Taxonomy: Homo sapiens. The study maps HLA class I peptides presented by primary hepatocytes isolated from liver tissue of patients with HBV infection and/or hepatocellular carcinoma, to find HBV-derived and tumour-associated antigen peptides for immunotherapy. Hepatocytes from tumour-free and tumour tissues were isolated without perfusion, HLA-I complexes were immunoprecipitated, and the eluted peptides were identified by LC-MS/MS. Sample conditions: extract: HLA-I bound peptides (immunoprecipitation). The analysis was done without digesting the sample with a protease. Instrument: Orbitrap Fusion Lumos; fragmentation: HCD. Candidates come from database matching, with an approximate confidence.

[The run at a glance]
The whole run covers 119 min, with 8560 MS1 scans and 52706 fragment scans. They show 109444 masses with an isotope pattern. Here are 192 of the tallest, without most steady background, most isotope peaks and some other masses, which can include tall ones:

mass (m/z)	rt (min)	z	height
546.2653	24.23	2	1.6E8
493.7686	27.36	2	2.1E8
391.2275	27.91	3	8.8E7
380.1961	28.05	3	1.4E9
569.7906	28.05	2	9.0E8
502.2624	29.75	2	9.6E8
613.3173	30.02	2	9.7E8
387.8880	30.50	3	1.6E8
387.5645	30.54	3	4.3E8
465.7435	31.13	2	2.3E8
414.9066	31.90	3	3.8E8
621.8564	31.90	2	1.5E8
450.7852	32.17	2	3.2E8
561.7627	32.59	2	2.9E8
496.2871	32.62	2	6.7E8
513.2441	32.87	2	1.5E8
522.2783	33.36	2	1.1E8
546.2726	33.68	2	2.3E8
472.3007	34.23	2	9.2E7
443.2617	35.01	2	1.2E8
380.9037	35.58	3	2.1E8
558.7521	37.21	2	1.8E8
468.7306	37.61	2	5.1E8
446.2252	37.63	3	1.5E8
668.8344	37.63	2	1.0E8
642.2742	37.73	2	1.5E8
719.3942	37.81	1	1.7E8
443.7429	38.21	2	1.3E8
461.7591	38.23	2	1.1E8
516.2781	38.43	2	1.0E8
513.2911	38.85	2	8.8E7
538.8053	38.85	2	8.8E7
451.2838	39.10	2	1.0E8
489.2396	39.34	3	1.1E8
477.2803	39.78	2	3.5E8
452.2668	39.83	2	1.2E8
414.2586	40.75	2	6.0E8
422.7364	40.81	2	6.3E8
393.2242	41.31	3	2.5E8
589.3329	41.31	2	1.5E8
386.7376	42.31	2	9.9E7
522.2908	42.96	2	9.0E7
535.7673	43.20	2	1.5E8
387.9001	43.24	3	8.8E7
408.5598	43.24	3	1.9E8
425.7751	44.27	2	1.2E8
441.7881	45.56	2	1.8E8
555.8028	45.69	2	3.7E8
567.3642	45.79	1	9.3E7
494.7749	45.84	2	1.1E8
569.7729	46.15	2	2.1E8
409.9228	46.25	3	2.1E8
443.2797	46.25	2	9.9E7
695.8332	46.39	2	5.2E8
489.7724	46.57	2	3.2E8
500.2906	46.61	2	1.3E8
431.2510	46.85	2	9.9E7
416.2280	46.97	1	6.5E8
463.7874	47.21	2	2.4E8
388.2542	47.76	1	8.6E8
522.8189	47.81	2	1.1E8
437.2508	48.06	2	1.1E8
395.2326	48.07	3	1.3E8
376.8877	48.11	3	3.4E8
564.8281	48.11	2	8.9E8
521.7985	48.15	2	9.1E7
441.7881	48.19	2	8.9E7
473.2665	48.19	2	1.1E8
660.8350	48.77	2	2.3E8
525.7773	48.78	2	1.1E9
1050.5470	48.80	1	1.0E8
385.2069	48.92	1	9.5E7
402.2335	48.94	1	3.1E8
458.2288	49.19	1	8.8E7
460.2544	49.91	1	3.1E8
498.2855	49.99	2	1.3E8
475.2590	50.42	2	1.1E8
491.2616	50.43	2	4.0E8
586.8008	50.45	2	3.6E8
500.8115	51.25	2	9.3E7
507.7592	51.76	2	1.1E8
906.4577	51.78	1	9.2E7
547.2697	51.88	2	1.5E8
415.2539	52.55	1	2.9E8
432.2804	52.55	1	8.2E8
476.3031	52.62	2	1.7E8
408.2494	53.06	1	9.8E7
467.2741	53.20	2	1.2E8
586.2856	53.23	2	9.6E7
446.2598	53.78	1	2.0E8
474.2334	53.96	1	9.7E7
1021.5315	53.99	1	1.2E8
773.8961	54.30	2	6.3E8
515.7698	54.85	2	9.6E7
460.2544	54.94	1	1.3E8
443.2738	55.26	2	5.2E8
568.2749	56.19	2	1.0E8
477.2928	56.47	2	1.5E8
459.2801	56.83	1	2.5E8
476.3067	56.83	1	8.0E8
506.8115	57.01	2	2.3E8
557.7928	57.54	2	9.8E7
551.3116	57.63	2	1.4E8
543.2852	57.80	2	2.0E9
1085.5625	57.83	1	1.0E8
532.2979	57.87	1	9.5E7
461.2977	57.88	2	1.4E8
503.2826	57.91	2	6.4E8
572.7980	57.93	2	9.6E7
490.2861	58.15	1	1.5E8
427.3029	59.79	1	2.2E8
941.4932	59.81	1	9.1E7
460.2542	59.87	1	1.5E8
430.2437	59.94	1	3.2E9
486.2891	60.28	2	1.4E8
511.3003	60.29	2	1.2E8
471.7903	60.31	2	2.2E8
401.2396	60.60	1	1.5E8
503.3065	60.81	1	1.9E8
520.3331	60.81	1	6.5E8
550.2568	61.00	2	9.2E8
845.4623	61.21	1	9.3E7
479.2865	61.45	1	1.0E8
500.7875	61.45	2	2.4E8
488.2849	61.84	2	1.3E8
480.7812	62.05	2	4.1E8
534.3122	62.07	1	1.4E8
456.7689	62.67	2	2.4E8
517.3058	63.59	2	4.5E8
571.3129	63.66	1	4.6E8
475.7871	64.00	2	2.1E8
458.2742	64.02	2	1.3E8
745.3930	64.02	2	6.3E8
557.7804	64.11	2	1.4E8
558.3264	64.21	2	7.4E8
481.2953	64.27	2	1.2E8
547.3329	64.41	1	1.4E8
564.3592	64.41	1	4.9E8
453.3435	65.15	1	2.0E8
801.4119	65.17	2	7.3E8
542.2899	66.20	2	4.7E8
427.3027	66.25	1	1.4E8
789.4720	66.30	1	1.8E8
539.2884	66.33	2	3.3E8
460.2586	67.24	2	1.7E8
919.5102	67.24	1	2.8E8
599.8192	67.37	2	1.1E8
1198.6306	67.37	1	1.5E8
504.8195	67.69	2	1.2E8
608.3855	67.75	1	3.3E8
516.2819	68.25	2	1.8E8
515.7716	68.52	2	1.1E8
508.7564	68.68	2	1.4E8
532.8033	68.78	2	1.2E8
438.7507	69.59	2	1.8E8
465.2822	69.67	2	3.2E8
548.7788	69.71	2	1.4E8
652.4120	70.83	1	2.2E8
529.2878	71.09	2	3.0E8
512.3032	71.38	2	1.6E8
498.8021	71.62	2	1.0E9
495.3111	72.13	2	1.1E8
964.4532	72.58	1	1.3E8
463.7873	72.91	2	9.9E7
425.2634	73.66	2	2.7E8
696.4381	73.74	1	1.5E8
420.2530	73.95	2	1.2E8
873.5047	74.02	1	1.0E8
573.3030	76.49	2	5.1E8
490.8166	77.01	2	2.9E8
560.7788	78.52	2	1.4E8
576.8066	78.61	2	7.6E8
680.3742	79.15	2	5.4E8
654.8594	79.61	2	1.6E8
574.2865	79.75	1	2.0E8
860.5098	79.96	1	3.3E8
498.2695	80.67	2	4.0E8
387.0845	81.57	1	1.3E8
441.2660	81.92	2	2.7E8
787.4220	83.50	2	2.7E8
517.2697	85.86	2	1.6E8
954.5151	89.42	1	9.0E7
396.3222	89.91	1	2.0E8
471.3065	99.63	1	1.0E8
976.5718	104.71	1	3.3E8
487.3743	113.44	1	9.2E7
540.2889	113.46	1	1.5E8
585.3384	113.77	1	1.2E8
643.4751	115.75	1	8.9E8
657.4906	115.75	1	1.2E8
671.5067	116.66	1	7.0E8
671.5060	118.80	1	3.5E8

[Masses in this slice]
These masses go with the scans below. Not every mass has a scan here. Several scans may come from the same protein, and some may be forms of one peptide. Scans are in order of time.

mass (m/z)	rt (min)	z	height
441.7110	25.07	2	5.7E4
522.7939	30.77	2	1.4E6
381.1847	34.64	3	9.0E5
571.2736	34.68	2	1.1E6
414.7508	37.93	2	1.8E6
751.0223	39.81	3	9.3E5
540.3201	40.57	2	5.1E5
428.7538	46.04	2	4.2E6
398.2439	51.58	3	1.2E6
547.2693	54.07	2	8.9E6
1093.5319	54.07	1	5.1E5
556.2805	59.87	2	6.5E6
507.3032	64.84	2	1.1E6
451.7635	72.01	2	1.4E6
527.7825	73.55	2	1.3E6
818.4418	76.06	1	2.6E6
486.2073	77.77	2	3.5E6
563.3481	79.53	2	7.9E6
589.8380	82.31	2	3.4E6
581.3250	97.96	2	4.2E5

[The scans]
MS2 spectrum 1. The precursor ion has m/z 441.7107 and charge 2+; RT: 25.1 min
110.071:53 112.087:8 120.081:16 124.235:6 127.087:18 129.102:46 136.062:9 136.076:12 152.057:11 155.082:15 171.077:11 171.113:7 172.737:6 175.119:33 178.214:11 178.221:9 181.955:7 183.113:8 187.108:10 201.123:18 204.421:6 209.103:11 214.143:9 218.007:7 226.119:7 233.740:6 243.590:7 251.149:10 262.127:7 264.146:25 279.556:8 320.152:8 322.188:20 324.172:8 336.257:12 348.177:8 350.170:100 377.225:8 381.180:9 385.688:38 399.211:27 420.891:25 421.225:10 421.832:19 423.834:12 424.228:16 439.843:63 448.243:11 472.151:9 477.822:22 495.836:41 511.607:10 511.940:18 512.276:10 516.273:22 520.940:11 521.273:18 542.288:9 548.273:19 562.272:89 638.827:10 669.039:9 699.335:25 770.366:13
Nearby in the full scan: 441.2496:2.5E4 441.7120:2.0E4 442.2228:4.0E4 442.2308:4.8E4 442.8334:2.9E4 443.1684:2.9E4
Matches: no reliable match

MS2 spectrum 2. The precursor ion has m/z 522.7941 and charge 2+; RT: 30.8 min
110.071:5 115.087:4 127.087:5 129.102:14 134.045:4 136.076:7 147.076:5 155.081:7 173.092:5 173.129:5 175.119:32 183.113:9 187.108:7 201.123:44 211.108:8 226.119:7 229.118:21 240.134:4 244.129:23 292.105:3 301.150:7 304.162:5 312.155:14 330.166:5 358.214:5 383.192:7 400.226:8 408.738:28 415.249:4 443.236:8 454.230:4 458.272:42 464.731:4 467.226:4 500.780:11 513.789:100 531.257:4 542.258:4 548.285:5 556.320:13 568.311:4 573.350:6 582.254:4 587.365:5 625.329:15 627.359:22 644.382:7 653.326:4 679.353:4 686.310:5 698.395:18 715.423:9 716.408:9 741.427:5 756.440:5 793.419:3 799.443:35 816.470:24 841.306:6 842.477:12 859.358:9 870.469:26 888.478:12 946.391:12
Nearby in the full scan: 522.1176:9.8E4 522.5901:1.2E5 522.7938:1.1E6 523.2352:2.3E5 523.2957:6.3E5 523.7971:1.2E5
Matches: {"EVTAALRER": 0.99}
From: Stromal interaction molecule 1 (STIM1, Q13586)
Ions assigned:
m/z 155.081: internal-TA-H2O
m/z 173.092: internal-TA
m/z 175.119: y1
m/z 201.123: a2
m/z 211.108: b2-H2O
m/z 226.119: internal-TAA-H2O
m/z 229.118: b2
m/z 244.129: internal-TAA
m/z 304.162: y2
m/z 312.155: b3-H2O
m/z 330.166: b3
m/z 358.214: y6^2+
m/z 383.192: b4-H2O
m/z 400.226: y7-NH3^2+
m/z 408.738: y7^2+
m/z 443.236: y3-NH3
m/z 454.230: b5-H2O
m/z 458.272: y8^2+
m/z 513.789: parent-H2O^2+
m/z 556.320: y4-NH3
m/z 573.350: y4
m/z 627.359: y5-NH3
m/z 644.382: y5
m/z 698.395: y6-NH3
m/z 715.423: y6
m/z 741.427: b7
m/z 799.443: y7-NH3
m/z 816.470: y7
m/z 842.477: a8
m/z 870.469: b8

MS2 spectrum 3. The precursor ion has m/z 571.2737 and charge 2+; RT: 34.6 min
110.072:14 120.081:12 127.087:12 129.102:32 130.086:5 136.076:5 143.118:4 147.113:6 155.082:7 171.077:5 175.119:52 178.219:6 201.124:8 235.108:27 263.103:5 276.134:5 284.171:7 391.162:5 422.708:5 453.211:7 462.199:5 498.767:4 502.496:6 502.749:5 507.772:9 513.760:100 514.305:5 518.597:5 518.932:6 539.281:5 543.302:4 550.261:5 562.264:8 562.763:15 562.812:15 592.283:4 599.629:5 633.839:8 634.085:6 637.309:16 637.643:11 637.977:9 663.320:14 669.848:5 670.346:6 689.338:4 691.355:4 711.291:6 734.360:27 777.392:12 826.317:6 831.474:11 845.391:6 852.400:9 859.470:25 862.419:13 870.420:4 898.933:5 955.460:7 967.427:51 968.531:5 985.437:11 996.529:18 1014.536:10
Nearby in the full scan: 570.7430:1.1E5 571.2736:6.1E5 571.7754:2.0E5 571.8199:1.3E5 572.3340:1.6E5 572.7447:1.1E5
Matches: {"DFQAARYDR": 0.99}
From: Kelch-like protein 21 (KLHL21, Q9UJP4)
Ions assigned:
m/z 120.081: imm. F
m/z 136.076: imm. Y
m/z 175.119: y1
m/z 235.108: a2
m/z 263.103: b2
m/z 276.134: internal-FQ
m/z 391.162: b3
m/z 453.211: y3
m/z 462.199: b4
m/z 513.760: y8^2+
m/z 562.264: parent-H2O^2+
m/z 562.763: parent-NH3^2+
m/z 592.283: y4-NH3
m/z 663.320: y5-NH3
m/z 689.338: b6
m/z 734.360: y6-NH3
m/z 852.400: b7
m/z 862.419: y7-NH3
m/z 967.427: b8

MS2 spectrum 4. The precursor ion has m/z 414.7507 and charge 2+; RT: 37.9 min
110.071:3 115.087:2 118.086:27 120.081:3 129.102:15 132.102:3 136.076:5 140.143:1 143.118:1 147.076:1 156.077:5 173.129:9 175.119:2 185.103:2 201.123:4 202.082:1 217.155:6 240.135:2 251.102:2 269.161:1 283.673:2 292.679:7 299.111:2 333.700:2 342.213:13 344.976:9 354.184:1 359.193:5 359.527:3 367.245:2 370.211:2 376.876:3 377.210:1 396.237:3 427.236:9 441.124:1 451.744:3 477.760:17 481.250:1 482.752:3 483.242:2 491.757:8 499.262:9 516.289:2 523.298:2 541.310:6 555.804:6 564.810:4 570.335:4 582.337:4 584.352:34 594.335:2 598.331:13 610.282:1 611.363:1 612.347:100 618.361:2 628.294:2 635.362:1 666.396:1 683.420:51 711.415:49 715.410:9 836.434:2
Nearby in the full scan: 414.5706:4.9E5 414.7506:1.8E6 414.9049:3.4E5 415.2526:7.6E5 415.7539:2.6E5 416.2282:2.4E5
Matches: {"LPRSSAVV": 0.95}
From: E3 ubiquitin-protein ligase TRIP12 (TRIP12, Q14669)
Ions assigned:
m/z 118.086: y1
m/z 217.155: y2
m/z 367.245: b3
m/z 499.262: internal-PRSSA
m/z 523.298: b5-H2O
m/z 541.310: b5
m/z 584.352: a6
m/z 594.335: b6-H2O
m/z 598.331: internal-PRSSAV
m/z 612.347: b6
m/z 618.361: y6
m/z 683.420: a7
m/z 711.415: b7
m/z 715.410: y7

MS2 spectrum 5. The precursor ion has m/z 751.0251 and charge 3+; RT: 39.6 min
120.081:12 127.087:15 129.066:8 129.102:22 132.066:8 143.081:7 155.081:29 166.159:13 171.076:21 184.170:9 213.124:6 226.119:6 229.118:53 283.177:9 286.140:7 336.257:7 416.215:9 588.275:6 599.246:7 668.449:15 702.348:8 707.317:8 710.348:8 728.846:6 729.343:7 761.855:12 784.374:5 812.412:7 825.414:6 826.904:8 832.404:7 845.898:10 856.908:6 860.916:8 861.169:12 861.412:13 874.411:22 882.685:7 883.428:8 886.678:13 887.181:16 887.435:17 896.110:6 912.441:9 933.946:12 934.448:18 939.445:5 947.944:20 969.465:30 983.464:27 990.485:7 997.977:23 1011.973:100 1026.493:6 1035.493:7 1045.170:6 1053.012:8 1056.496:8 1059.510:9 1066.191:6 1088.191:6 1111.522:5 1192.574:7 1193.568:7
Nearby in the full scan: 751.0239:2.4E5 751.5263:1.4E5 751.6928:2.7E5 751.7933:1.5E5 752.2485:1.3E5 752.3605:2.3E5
Matches: unknown

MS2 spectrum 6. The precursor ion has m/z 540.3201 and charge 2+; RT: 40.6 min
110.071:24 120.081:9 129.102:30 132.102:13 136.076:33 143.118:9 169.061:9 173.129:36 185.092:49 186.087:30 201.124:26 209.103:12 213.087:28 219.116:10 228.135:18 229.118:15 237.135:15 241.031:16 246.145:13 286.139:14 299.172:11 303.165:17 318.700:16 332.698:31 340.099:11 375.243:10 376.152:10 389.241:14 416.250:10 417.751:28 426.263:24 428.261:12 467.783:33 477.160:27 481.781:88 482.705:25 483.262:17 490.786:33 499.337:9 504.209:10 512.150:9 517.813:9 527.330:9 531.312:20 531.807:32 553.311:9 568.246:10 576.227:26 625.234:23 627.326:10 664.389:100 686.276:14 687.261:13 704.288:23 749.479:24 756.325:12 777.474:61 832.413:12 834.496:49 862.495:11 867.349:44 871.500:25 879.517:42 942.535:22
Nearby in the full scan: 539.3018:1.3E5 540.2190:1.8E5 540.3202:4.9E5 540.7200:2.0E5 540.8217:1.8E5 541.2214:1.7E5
Matches: {"TVARVHIGQV": 0.99}
From: Large ribosomal subunit protein uL16 (RPL10, P27635) (or a close relative)
Ions assigned:
m/z 110.071: imm. H
m/z 173.129: a2
m/z 186.087: internal-GQ
m/z 201.124: b2
m/z 228.135: y2-H2O
m/z 229.118: y2-NH3
m/z 237.135: internal-VH
m/z 246.145: y2
m/z 286.139: y3-NH3
m/z 299.172: internal-IGQ
m/z 303.165: y3
m/z 332.698: b6^2+
m/z 389.241: b7^2+
m/z 416.250: y4
m/z 417.751: b8^2+
m/z 428.261: b4
m/z 481.781: b9^2+
m/z 499.337: a5
m/z 527.330: b5
m/z 531.312: parent-H2O^2+
m/z 531.807: parent-NH3^2+
m/z 553.311: y5
m/z 664.389: b6
m/z 749.479: a7
m/z 777.474: b7
m/z 834.496: b8
m/z 862.495: y8-NH3
m/z 879.517: y8

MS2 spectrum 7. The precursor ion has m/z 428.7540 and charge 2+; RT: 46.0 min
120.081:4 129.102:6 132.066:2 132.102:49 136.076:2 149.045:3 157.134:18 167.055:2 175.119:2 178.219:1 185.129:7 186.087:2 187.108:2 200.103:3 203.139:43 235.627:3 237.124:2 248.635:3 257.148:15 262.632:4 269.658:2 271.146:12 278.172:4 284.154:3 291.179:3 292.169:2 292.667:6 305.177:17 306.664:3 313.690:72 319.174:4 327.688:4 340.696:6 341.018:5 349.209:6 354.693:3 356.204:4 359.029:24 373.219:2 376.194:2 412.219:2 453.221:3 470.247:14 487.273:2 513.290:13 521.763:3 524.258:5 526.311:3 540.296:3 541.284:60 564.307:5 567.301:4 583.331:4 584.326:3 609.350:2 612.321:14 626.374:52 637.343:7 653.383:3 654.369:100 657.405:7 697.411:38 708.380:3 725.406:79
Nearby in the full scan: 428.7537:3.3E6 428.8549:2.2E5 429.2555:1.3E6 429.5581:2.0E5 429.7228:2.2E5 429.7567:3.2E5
Matches: {"AQRNALAI": 0.99}
From: E3 ubiquitin-protein ligase TRIP12 (TRIP12, Q14669)
Ions assigned:
m/z 132.102: y1
m/z 185.129: y2-H2O
m/z 186.087: internal-NA
m/z 200.103: b2
m/z 203.139: y2
m/z 235.627: b4^2+
m/z 262.632: b5-NH3^2+
m/z 271.146: b5^2+
m/z 319.174: b6-NH3^2+
m/z 327.688: b6^2+
m/z 354.693: b7-NH3^2+
m/z 356.204: b3
m/z 453.221: b4-NH3
m/z 470.247: b4
m/z 513.290: a5
m/z 524.258: b5-NH3
m/z 541.284: b5
m/z 626.374: a6
m/z 637.343: b6-NH3
m/z 654.369: b6
m/z 657.405: y6
m/z 697.411: a7
m/z 708.380: b7-NH3
m/z 725.406: b7

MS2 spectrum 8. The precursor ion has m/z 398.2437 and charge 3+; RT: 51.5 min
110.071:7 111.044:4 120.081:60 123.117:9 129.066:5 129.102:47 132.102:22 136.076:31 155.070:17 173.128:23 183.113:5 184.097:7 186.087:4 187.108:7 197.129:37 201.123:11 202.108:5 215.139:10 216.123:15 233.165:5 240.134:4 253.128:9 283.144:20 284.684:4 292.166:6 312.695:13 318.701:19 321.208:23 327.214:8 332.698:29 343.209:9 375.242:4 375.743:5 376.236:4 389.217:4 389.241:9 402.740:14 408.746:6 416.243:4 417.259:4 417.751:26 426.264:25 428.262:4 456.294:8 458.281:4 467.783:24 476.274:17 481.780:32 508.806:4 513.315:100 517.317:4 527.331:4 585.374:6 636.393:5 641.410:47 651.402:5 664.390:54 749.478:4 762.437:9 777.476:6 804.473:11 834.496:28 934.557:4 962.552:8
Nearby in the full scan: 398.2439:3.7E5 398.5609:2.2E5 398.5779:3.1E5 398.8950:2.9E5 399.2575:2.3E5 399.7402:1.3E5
Compared with scan 6, this peptide measures about 113.08 Da heavier. Shared peaks include scan 6's b5, b6, b6^2+, b7, b7^2+, b8, b8^2+ and b9^2+.
Matches: {"TVARVHIGQVI": 0.99}
From: Large ribosomal subunit protein uL16 (RPL10, P27635) (or a close relative)
Ions assigned:
m/z 110.071: imm. H
m/z 132.102: y1
m/z 173.128: a2
m/z 183.113: b2-H2O
m/z 201.123: b2
m/z 327.214: internal-VAR
m/z 332.698: b6^2+
m/z 389.241: b7^2+
m/z 408.746: b8-H2O^2+
m/z 417.751: b8^2+
m/z 428.262: b4
m/z 481.780: b9^2+
m/z 527.331: b5
m/z 636.393: a6
m/z 664.390: b6
m/z 749.478: a7
m/z 777.476: b7
m/z 834.496: b8
m/z 934.557: a9
m/z 962.552: b9

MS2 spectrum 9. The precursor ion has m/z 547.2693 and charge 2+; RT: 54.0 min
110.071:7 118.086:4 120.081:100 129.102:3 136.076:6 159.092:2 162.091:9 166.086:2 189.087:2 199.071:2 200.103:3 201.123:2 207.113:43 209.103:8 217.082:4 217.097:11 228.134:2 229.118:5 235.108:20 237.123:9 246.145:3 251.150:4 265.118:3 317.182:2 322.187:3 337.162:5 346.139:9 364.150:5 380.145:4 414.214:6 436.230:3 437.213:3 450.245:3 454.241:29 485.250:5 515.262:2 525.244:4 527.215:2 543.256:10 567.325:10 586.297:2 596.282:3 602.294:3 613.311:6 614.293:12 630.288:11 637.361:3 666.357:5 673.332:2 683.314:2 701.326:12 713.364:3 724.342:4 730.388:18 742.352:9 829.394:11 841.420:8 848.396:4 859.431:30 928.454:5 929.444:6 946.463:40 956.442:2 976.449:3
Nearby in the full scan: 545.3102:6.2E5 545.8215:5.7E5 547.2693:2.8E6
Matches: {"FSEYIHAQV": 0.99}
From: Peptidyl-prolyl cis-trans isomerase FKBP9 (FKBP9, O95302) (or a close relative)
Ions assigned:
m/z 110.071: imm. H
m/z 118.086: y1
m/z 120.081: imm. F
m/z 136.076: imm. Y
m/z 189.087: internal-SE-CO
m/z 199.071: internal-SE-H2O
m/z 200.103: internal-AQ
m/z 207.113: a2
m/z 209.103: internal-HA
m/z 217.082: internal-SE
m/z 217.097: b2-H2O
m/z 228.134: y2-H2O
m/z 229.118: y2-NH3
m/z 235.108: b2
m/z 246.145: y2
m/z 251.150: internal-IH
m/z 317.182: y3
m/z 322.187: internal-IHA
m/z 337.162: internal-HAQ
m/z 346.139: b3-H2O
m/z 364.150: b3
m/z 380.145: internal-SEY
m/z 414.214: internal-YIH
m/z 436.230: y4-H2O
m/z 437.213: y4-NH3
m/z 450.245: internal-IHAQ
m/z 454.241: y4
m/z 485.250: internal-YIHA
m/z 527.215: b4
m/z 543.256: internal-EYIH
m/z 567.325: y5
m/z 713.364: y6-NH3
m/z 730.388: y6
m/z 841.420: y7-H2O
m/z 848.396: b7
m/z 859.431: y7
m/z 928.454: y8-H2O
m/z 929.444: y8-NH3
m/z 946.463: y8
m/z 976.449: b8

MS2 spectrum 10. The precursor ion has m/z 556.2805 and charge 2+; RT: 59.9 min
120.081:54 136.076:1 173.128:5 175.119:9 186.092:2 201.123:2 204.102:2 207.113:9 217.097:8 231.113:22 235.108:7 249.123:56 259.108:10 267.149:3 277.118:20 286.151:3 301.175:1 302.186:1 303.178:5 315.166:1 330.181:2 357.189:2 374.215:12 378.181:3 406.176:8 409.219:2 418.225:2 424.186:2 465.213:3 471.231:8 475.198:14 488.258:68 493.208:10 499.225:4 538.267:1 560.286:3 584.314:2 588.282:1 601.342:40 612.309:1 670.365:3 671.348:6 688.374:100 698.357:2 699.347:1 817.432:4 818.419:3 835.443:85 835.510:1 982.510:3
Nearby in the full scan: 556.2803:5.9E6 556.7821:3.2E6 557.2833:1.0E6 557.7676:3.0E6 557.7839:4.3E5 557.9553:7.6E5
Matches: {"EFFSINAQR": 0.99}
From: E3 ubiquitin-protein ligase TRIP12 (TRIP12, Q14669)
Ions assigned:
m/z 120.081: imm. F
m/z 173.128: internal-SI-CO
m/z 175.119: y1
m/z 201.123: internal-SI
m/z 207.113: internal-FS-CO
m/z 217.097: internal-FS-H2O
m/z 235.108: internal-FS
m/z 249.123: a2
m/z 259.108: b2-H2O
m/z 277.118: b2
m/z 286.151: y2-NH3
m/z 301.175: y5^2+
m/z 303.178: y2
m/z 315.166: internal-SIN
m/z 357.189: y3-NH3
m/z 374.215: y3
m/z 406.176: b3-H2O
m/z 409.219: y7-H2O^2+
m/z 418.225: y7^2+
m/z 424.186: b3
m/z 471.231: y4-NH3
m/z 488.258: y4
m/z 493.208: b4-H2O
m/z 584.314: y5-NH3
m/z 601.342: y5
m/z 670.365: y6-H2O
m/z 671.348: y6-NH3
m/z 688.374: y6
m/z 817.432: y7-H2O
m/z 818.419: y7-NH3
m/z 835.443: y7
m/z 982.510: y8

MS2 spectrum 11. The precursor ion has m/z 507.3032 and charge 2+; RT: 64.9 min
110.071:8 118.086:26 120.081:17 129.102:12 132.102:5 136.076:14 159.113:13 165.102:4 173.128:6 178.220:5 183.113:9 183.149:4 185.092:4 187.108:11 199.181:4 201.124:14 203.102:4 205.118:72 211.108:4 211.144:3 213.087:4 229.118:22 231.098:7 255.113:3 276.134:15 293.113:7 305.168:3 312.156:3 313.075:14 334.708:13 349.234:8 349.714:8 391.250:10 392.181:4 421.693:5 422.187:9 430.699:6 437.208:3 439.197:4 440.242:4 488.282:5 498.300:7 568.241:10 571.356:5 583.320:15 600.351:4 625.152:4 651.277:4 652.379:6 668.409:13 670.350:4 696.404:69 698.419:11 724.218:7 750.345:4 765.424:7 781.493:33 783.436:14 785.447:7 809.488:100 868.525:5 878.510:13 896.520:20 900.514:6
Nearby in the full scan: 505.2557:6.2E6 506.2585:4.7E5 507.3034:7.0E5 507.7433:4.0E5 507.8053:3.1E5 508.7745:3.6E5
Matches: {"LPRDTLLSV": 0.98}
From: Cap-specific mRNA (nucleoside-2'-O-)-methyltransferase 1 (CMTR1, Q8N1G2)
Ions assigned:
m/z 118.086: y1
m/z 173.128: internal-LS-CO
m/z 183.113: internal-LS-H2O
m/z 183.149: a2
m/z 187.108: y2-H2O
m/z 201.124: internal-LS
m/z 205.118: y2
m/z 211.144: b2
m/z 349.234: b3-H2O
m/z 498.300: parent-H2O^2+
m/z 583.320: b5
m/z 668.409: a6
m/z 696.404: b6
m/z 781.493: a7
m/z 785.447: y7-H2O
m/z 809.488: b7
m/z 868.525: a8
m/z 878.510: b8-H2O
m/z 896.520: b8
m/z 900.514: y8

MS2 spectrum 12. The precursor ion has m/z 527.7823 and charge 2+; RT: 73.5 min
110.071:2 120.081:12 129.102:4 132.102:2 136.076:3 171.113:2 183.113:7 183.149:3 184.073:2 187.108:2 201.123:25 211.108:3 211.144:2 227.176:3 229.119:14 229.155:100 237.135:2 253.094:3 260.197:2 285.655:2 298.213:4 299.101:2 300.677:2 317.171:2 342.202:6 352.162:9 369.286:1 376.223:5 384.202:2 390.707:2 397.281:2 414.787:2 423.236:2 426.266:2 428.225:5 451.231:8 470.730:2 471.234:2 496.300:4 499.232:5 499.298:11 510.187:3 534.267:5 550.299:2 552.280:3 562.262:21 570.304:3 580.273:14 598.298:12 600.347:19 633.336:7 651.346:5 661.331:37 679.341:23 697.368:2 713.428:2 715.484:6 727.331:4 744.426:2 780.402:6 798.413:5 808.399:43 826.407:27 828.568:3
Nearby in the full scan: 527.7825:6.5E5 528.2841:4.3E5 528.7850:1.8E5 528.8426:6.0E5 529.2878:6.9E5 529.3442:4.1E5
Matches: {"EVVDHVFPL": 0.98}
From: Phosphatidate phosphatase LPIN1 (LPIN1, Q14693)
Ions assigned:
m/z 110.071: imm. H
m/z 120.081: imm. F
m/z 132.102: y1
m/z 201.123: a2
m/z 211.108: b2-H2O
m/z 211.144: y2-H2O
m/z 229.119: b2
m/z 229.155: y2
m/z 237.135: internal-HV
m/z 253.094: internal-DH
m/z 352.162: internal-VDH
m/z 376.223: y3
m/z 384.202: internal-HVF
m/z 451.231: internal-VVDH
m/z 499.232: internal-DHVF
m/z 552.280: a5
m/z 562.262: b5-H2O
m/z 580.273: b5
m/z 651.346: a6
m/z 661.331: b6-H2O
m/z 679.341: b6
m/z 798.413: a7
m/z 808.399: b7-H2O
m/z 826.407: b7

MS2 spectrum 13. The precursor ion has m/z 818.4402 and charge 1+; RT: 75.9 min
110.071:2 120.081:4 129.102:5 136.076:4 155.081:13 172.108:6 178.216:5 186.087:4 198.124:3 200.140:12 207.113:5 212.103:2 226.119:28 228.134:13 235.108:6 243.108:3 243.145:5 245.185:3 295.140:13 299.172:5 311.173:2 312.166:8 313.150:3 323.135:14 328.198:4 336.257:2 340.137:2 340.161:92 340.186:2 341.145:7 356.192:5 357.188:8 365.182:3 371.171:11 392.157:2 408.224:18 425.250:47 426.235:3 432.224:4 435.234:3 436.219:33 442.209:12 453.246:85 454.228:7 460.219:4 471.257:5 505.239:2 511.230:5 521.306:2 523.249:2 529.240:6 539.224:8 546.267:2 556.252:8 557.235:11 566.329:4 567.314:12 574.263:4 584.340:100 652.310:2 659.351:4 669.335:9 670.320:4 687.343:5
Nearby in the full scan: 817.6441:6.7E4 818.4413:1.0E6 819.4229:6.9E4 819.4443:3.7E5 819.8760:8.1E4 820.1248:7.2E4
Matches: {"SFPGANII": 0.99}
From: Glucocorticoid receptor (NR3C1, P04150)
Ions assigned:
m/z 120.081: imm. F
m/z 207.113: a2
m/z 226.119: internal-PGA
m/z 235.108: b2
m/z 243.108: internal-GAN
m/z 245.185: y2
m/z 299.172: internal-ANI
m/z 340.161: internal-PGAN
m/z 356.192: internal-GANI
m/z 371.171: b4-H2O
m/z 432.224: a5
m/z 442.209: b5-H2O
m/z 453.246: internal-PGANI
m/z 460.219: b5
m/z 546.267: a6
m/z 556.252: b6-H2O
m/z 557.235: b6-NH3
m/z 567.314: y6-NH3
m/z 574.263: b6
m/z 584.340: y6
m/z 659.351: a7
m/z 669.335: b7-H2O
m/z 670.320: b7-NH3
m/z 687.343: b7

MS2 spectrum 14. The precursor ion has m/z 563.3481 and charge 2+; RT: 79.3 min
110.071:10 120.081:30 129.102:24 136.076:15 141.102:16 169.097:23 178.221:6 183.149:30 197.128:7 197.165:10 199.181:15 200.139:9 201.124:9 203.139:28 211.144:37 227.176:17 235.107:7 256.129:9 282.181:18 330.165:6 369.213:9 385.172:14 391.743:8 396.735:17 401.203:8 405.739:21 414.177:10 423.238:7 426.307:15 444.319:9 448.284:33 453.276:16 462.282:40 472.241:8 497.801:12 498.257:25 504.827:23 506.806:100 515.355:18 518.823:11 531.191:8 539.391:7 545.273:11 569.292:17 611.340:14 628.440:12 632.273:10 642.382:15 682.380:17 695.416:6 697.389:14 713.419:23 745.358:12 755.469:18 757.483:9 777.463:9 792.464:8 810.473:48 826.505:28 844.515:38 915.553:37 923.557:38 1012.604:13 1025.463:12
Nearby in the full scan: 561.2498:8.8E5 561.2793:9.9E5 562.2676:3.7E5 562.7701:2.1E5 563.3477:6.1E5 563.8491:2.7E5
Matches: {"LPASEIAKLLA": 0.99}
From: Kelch-like protein 5 (KLHL5, Q96PQ7)
Ions assigned:
m/z 141.102: internal-PA-CO
m/z 169.097: internal-PA
m/z 183.149: a2
m/z 199.181: internal-LL-CO
m/z 200.139: internal-AK
m/z 203.139: y2
m/z 211.144: b2
m/z 227.176: internal-LL
m/z 256.129: internal-PAS
m/z 282.181: b3
m/z 330.165: internal-SEI
m/z 369.213: b4
m/z 385.172: internal-PASE
m/z 396.735: b8-H2O^2+
m/z 401.203: internal-ASEI
m/z 405.739: b8^2+
m/z 426.307: y4-H2O
m/z 444.319: y4
m/z 453.276: b9-H2O^2+
m/z 462.282: b9^2+
m/z 497.801: y10-H2O^2+
m/z 498.257: b5
m/z 506.806: y10^2+
m/z 515.355: y5
m/z 518.823: b10^2+
m/z 569.292: internal-PASEIA
m/z 611.340: b6
m/z 628.440: y6
m/z 682.380: b7
m/z 757.483: y7
m/z 792.464: b8-H2O
m/z 810.473: b8
m/z 826.505: y8-H2O
m/z 844.515: y8
m/z 915.553: y9
m/z 923.557: b9
m/z 1012.604: y10

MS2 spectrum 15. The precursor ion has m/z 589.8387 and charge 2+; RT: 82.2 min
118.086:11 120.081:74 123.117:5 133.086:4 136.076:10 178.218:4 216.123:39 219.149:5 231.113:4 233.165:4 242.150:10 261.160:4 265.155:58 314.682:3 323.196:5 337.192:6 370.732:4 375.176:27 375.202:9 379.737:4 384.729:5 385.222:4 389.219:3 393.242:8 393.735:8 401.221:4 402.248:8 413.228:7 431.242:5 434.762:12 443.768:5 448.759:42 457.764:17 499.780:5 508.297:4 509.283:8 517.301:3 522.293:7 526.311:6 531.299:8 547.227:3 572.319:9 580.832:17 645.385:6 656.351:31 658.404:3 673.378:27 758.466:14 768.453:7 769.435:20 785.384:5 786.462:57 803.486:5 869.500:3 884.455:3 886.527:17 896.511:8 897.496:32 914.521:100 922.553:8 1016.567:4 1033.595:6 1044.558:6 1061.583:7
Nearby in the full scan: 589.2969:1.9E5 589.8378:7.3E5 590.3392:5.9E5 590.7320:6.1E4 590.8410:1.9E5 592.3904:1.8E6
Matches: {"QQRLFLQFV": 0.99}
From: E3 ubiquitin-protein ligase TRIP12 (TRIP12, Q14669)
Ions assigned:
m/z 118.086: y1
m/z 120.081: imm. F
m/z 233.165: internal-LF-CO
m/z 242.150: internal-LQ
m/z 261.160: internal-LF
m/z 265.155: y2
m/z 337.192: b5^2+
m/z 375.202: y3-H2O
m/z 384.729: b6-H2O^2+
m/z 385.222: b6-NH3^2+
m/z 389.219: internal-FLQ
m/z 393.735: b6^2+
m/z 413.228: b3
m/z 448.759: b7-H2O^2+
m/z 457.764: b7^2+
m/z 508.297: b4-H2O
m/z 509.283: b4-NH3
m/z 517.301: y8-NH3^2+
m/z 522.293: b8-H2O^2+
m/z 526.311: b4
m/z 531.299: b8^2+
m/z 580.832: parent-H2O^2+
m/z 645.385: a5
m/z 656.351: b5-NH3
m/z 673.378: b5
m/z 758.466: a6
m/z 768.453: b6-H2O
m/z 769.435: b6-NH3
m/z 786.462: b6
m/z 886.527: a7
m/z 896.511: b7-H2O
m/z 897.496: b7-NH3
m/z 914.521: b7
m/z 922.553: y7
m/z 1033.595: a8
m/z 1044.558: b8-NH3
m/z 1061.583: b8

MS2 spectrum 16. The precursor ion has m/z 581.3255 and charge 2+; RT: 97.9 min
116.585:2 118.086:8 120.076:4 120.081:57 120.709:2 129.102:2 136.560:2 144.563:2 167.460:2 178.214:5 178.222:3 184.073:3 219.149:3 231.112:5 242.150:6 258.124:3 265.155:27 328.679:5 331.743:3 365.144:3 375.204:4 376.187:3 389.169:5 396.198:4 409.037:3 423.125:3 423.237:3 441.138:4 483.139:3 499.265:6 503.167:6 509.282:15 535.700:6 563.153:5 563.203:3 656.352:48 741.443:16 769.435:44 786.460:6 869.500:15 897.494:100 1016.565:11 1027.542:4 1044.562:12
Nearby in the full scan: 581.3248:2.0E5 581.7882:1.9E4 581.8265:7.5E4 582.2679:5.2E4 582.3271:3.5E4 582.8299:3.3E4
Relative to scan 15, the neutral mass is about 17.03 Da lighter. Shared peaks include scan 15's y1 and y2. Moved by the same mass, divided by the ion's charge: that scan's b3 to 396.198, b4 to 509.282, b5 to 656.352, b5^2+ to 328.679, b6 to 769.435.
Matches: {"[-17.0265]-QQRLFLQFV": 0.99}
From: E3 ubiquitin-protein ligase TRIP12 (TRIP12, Q14669)
Ions assigned:
m/z 118.086: y1
m/z 120.081: imm. F
m/z 242.150: internal-LQ
m/z 265.155: y2
m/z 328.679: b5^2+
m/z 375.204: y3-H2O
m/z 376.187: y3-NH3
m/z 396.198: b3
m/z 509.282: b4
m/z 656.352: b5
m/z 741.443: a6
m/z 769.435: b6
m/z 869.500: a7
m/z 897.494: b7
m/z 1016.565: a8
m/z 1027.542: b8-NH3
m/z 1044.562: b8

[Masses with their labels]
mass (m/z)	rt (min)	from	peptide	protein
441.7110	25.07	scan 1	unassigned	-
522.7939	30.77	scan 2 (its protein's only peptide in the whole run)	EVTAALRER	STIM1 (rests on one peptide)
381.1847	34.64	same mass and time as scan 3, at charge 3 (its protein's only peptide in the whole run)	DFQAARYDR	KLHL21 (rests on one peptide)
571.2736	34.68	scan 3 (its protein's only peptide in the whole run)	DFQAARYDR	KLHL21 (rests on one peptide)
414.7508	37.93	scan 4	LPRSSAVV	TRIP12
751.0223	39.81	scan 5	unassigned	-
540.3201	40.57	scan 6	TVARVHIGQV	RPL10 (or a close relative)
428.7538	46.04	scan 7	AQRNALAI	TRIP12
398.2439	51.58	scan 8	TVARVHIGQVI	RPL10 (or a close relative)
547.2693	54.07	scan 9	FSEYIHAQV	FKBP9 (or a close relative)
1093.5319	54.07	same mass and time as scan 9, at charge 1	FSEYIHAQV	FKBP9 (or a close relative)
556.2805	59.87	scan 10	EFFSINAQR	TRIP12
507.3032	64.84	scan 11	LPRDTLLSV	CMTR1
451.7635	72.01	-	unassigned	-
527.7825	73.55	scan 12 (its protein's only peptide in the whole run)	EVVDHVFPL	LPIN1 (rests on one peptide)
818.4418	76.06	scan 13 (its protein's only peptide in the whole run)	SFPGANII	NR3C1 (rests on one peptide)
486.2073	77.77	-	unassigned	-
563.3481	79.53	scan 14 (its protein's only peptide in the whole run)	LPASEIAKLLA	KLHL5 (rests on one peptide)
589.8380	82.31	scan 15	QQRLFLQFV	TRIP12
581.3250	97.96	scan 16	[-17.0265]-QQRLFLQFV	TRIP12

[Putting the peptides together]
- Scans 4, 7, 10, 15 and 16: 4 peptides of E3 ubiquitin-protein ligase TRIP12 (TRIP12, Q14669). These scans cover residues 512-519, 571-584 and 1910-1918 of its 1992 residues.
- Scans 6 and 8: 2 peptides of Large ribosomal subunit protein uL16 (RPL10, P27635). These scans cover residues 125-135 of its 214 residues. Each could also come from a close relative.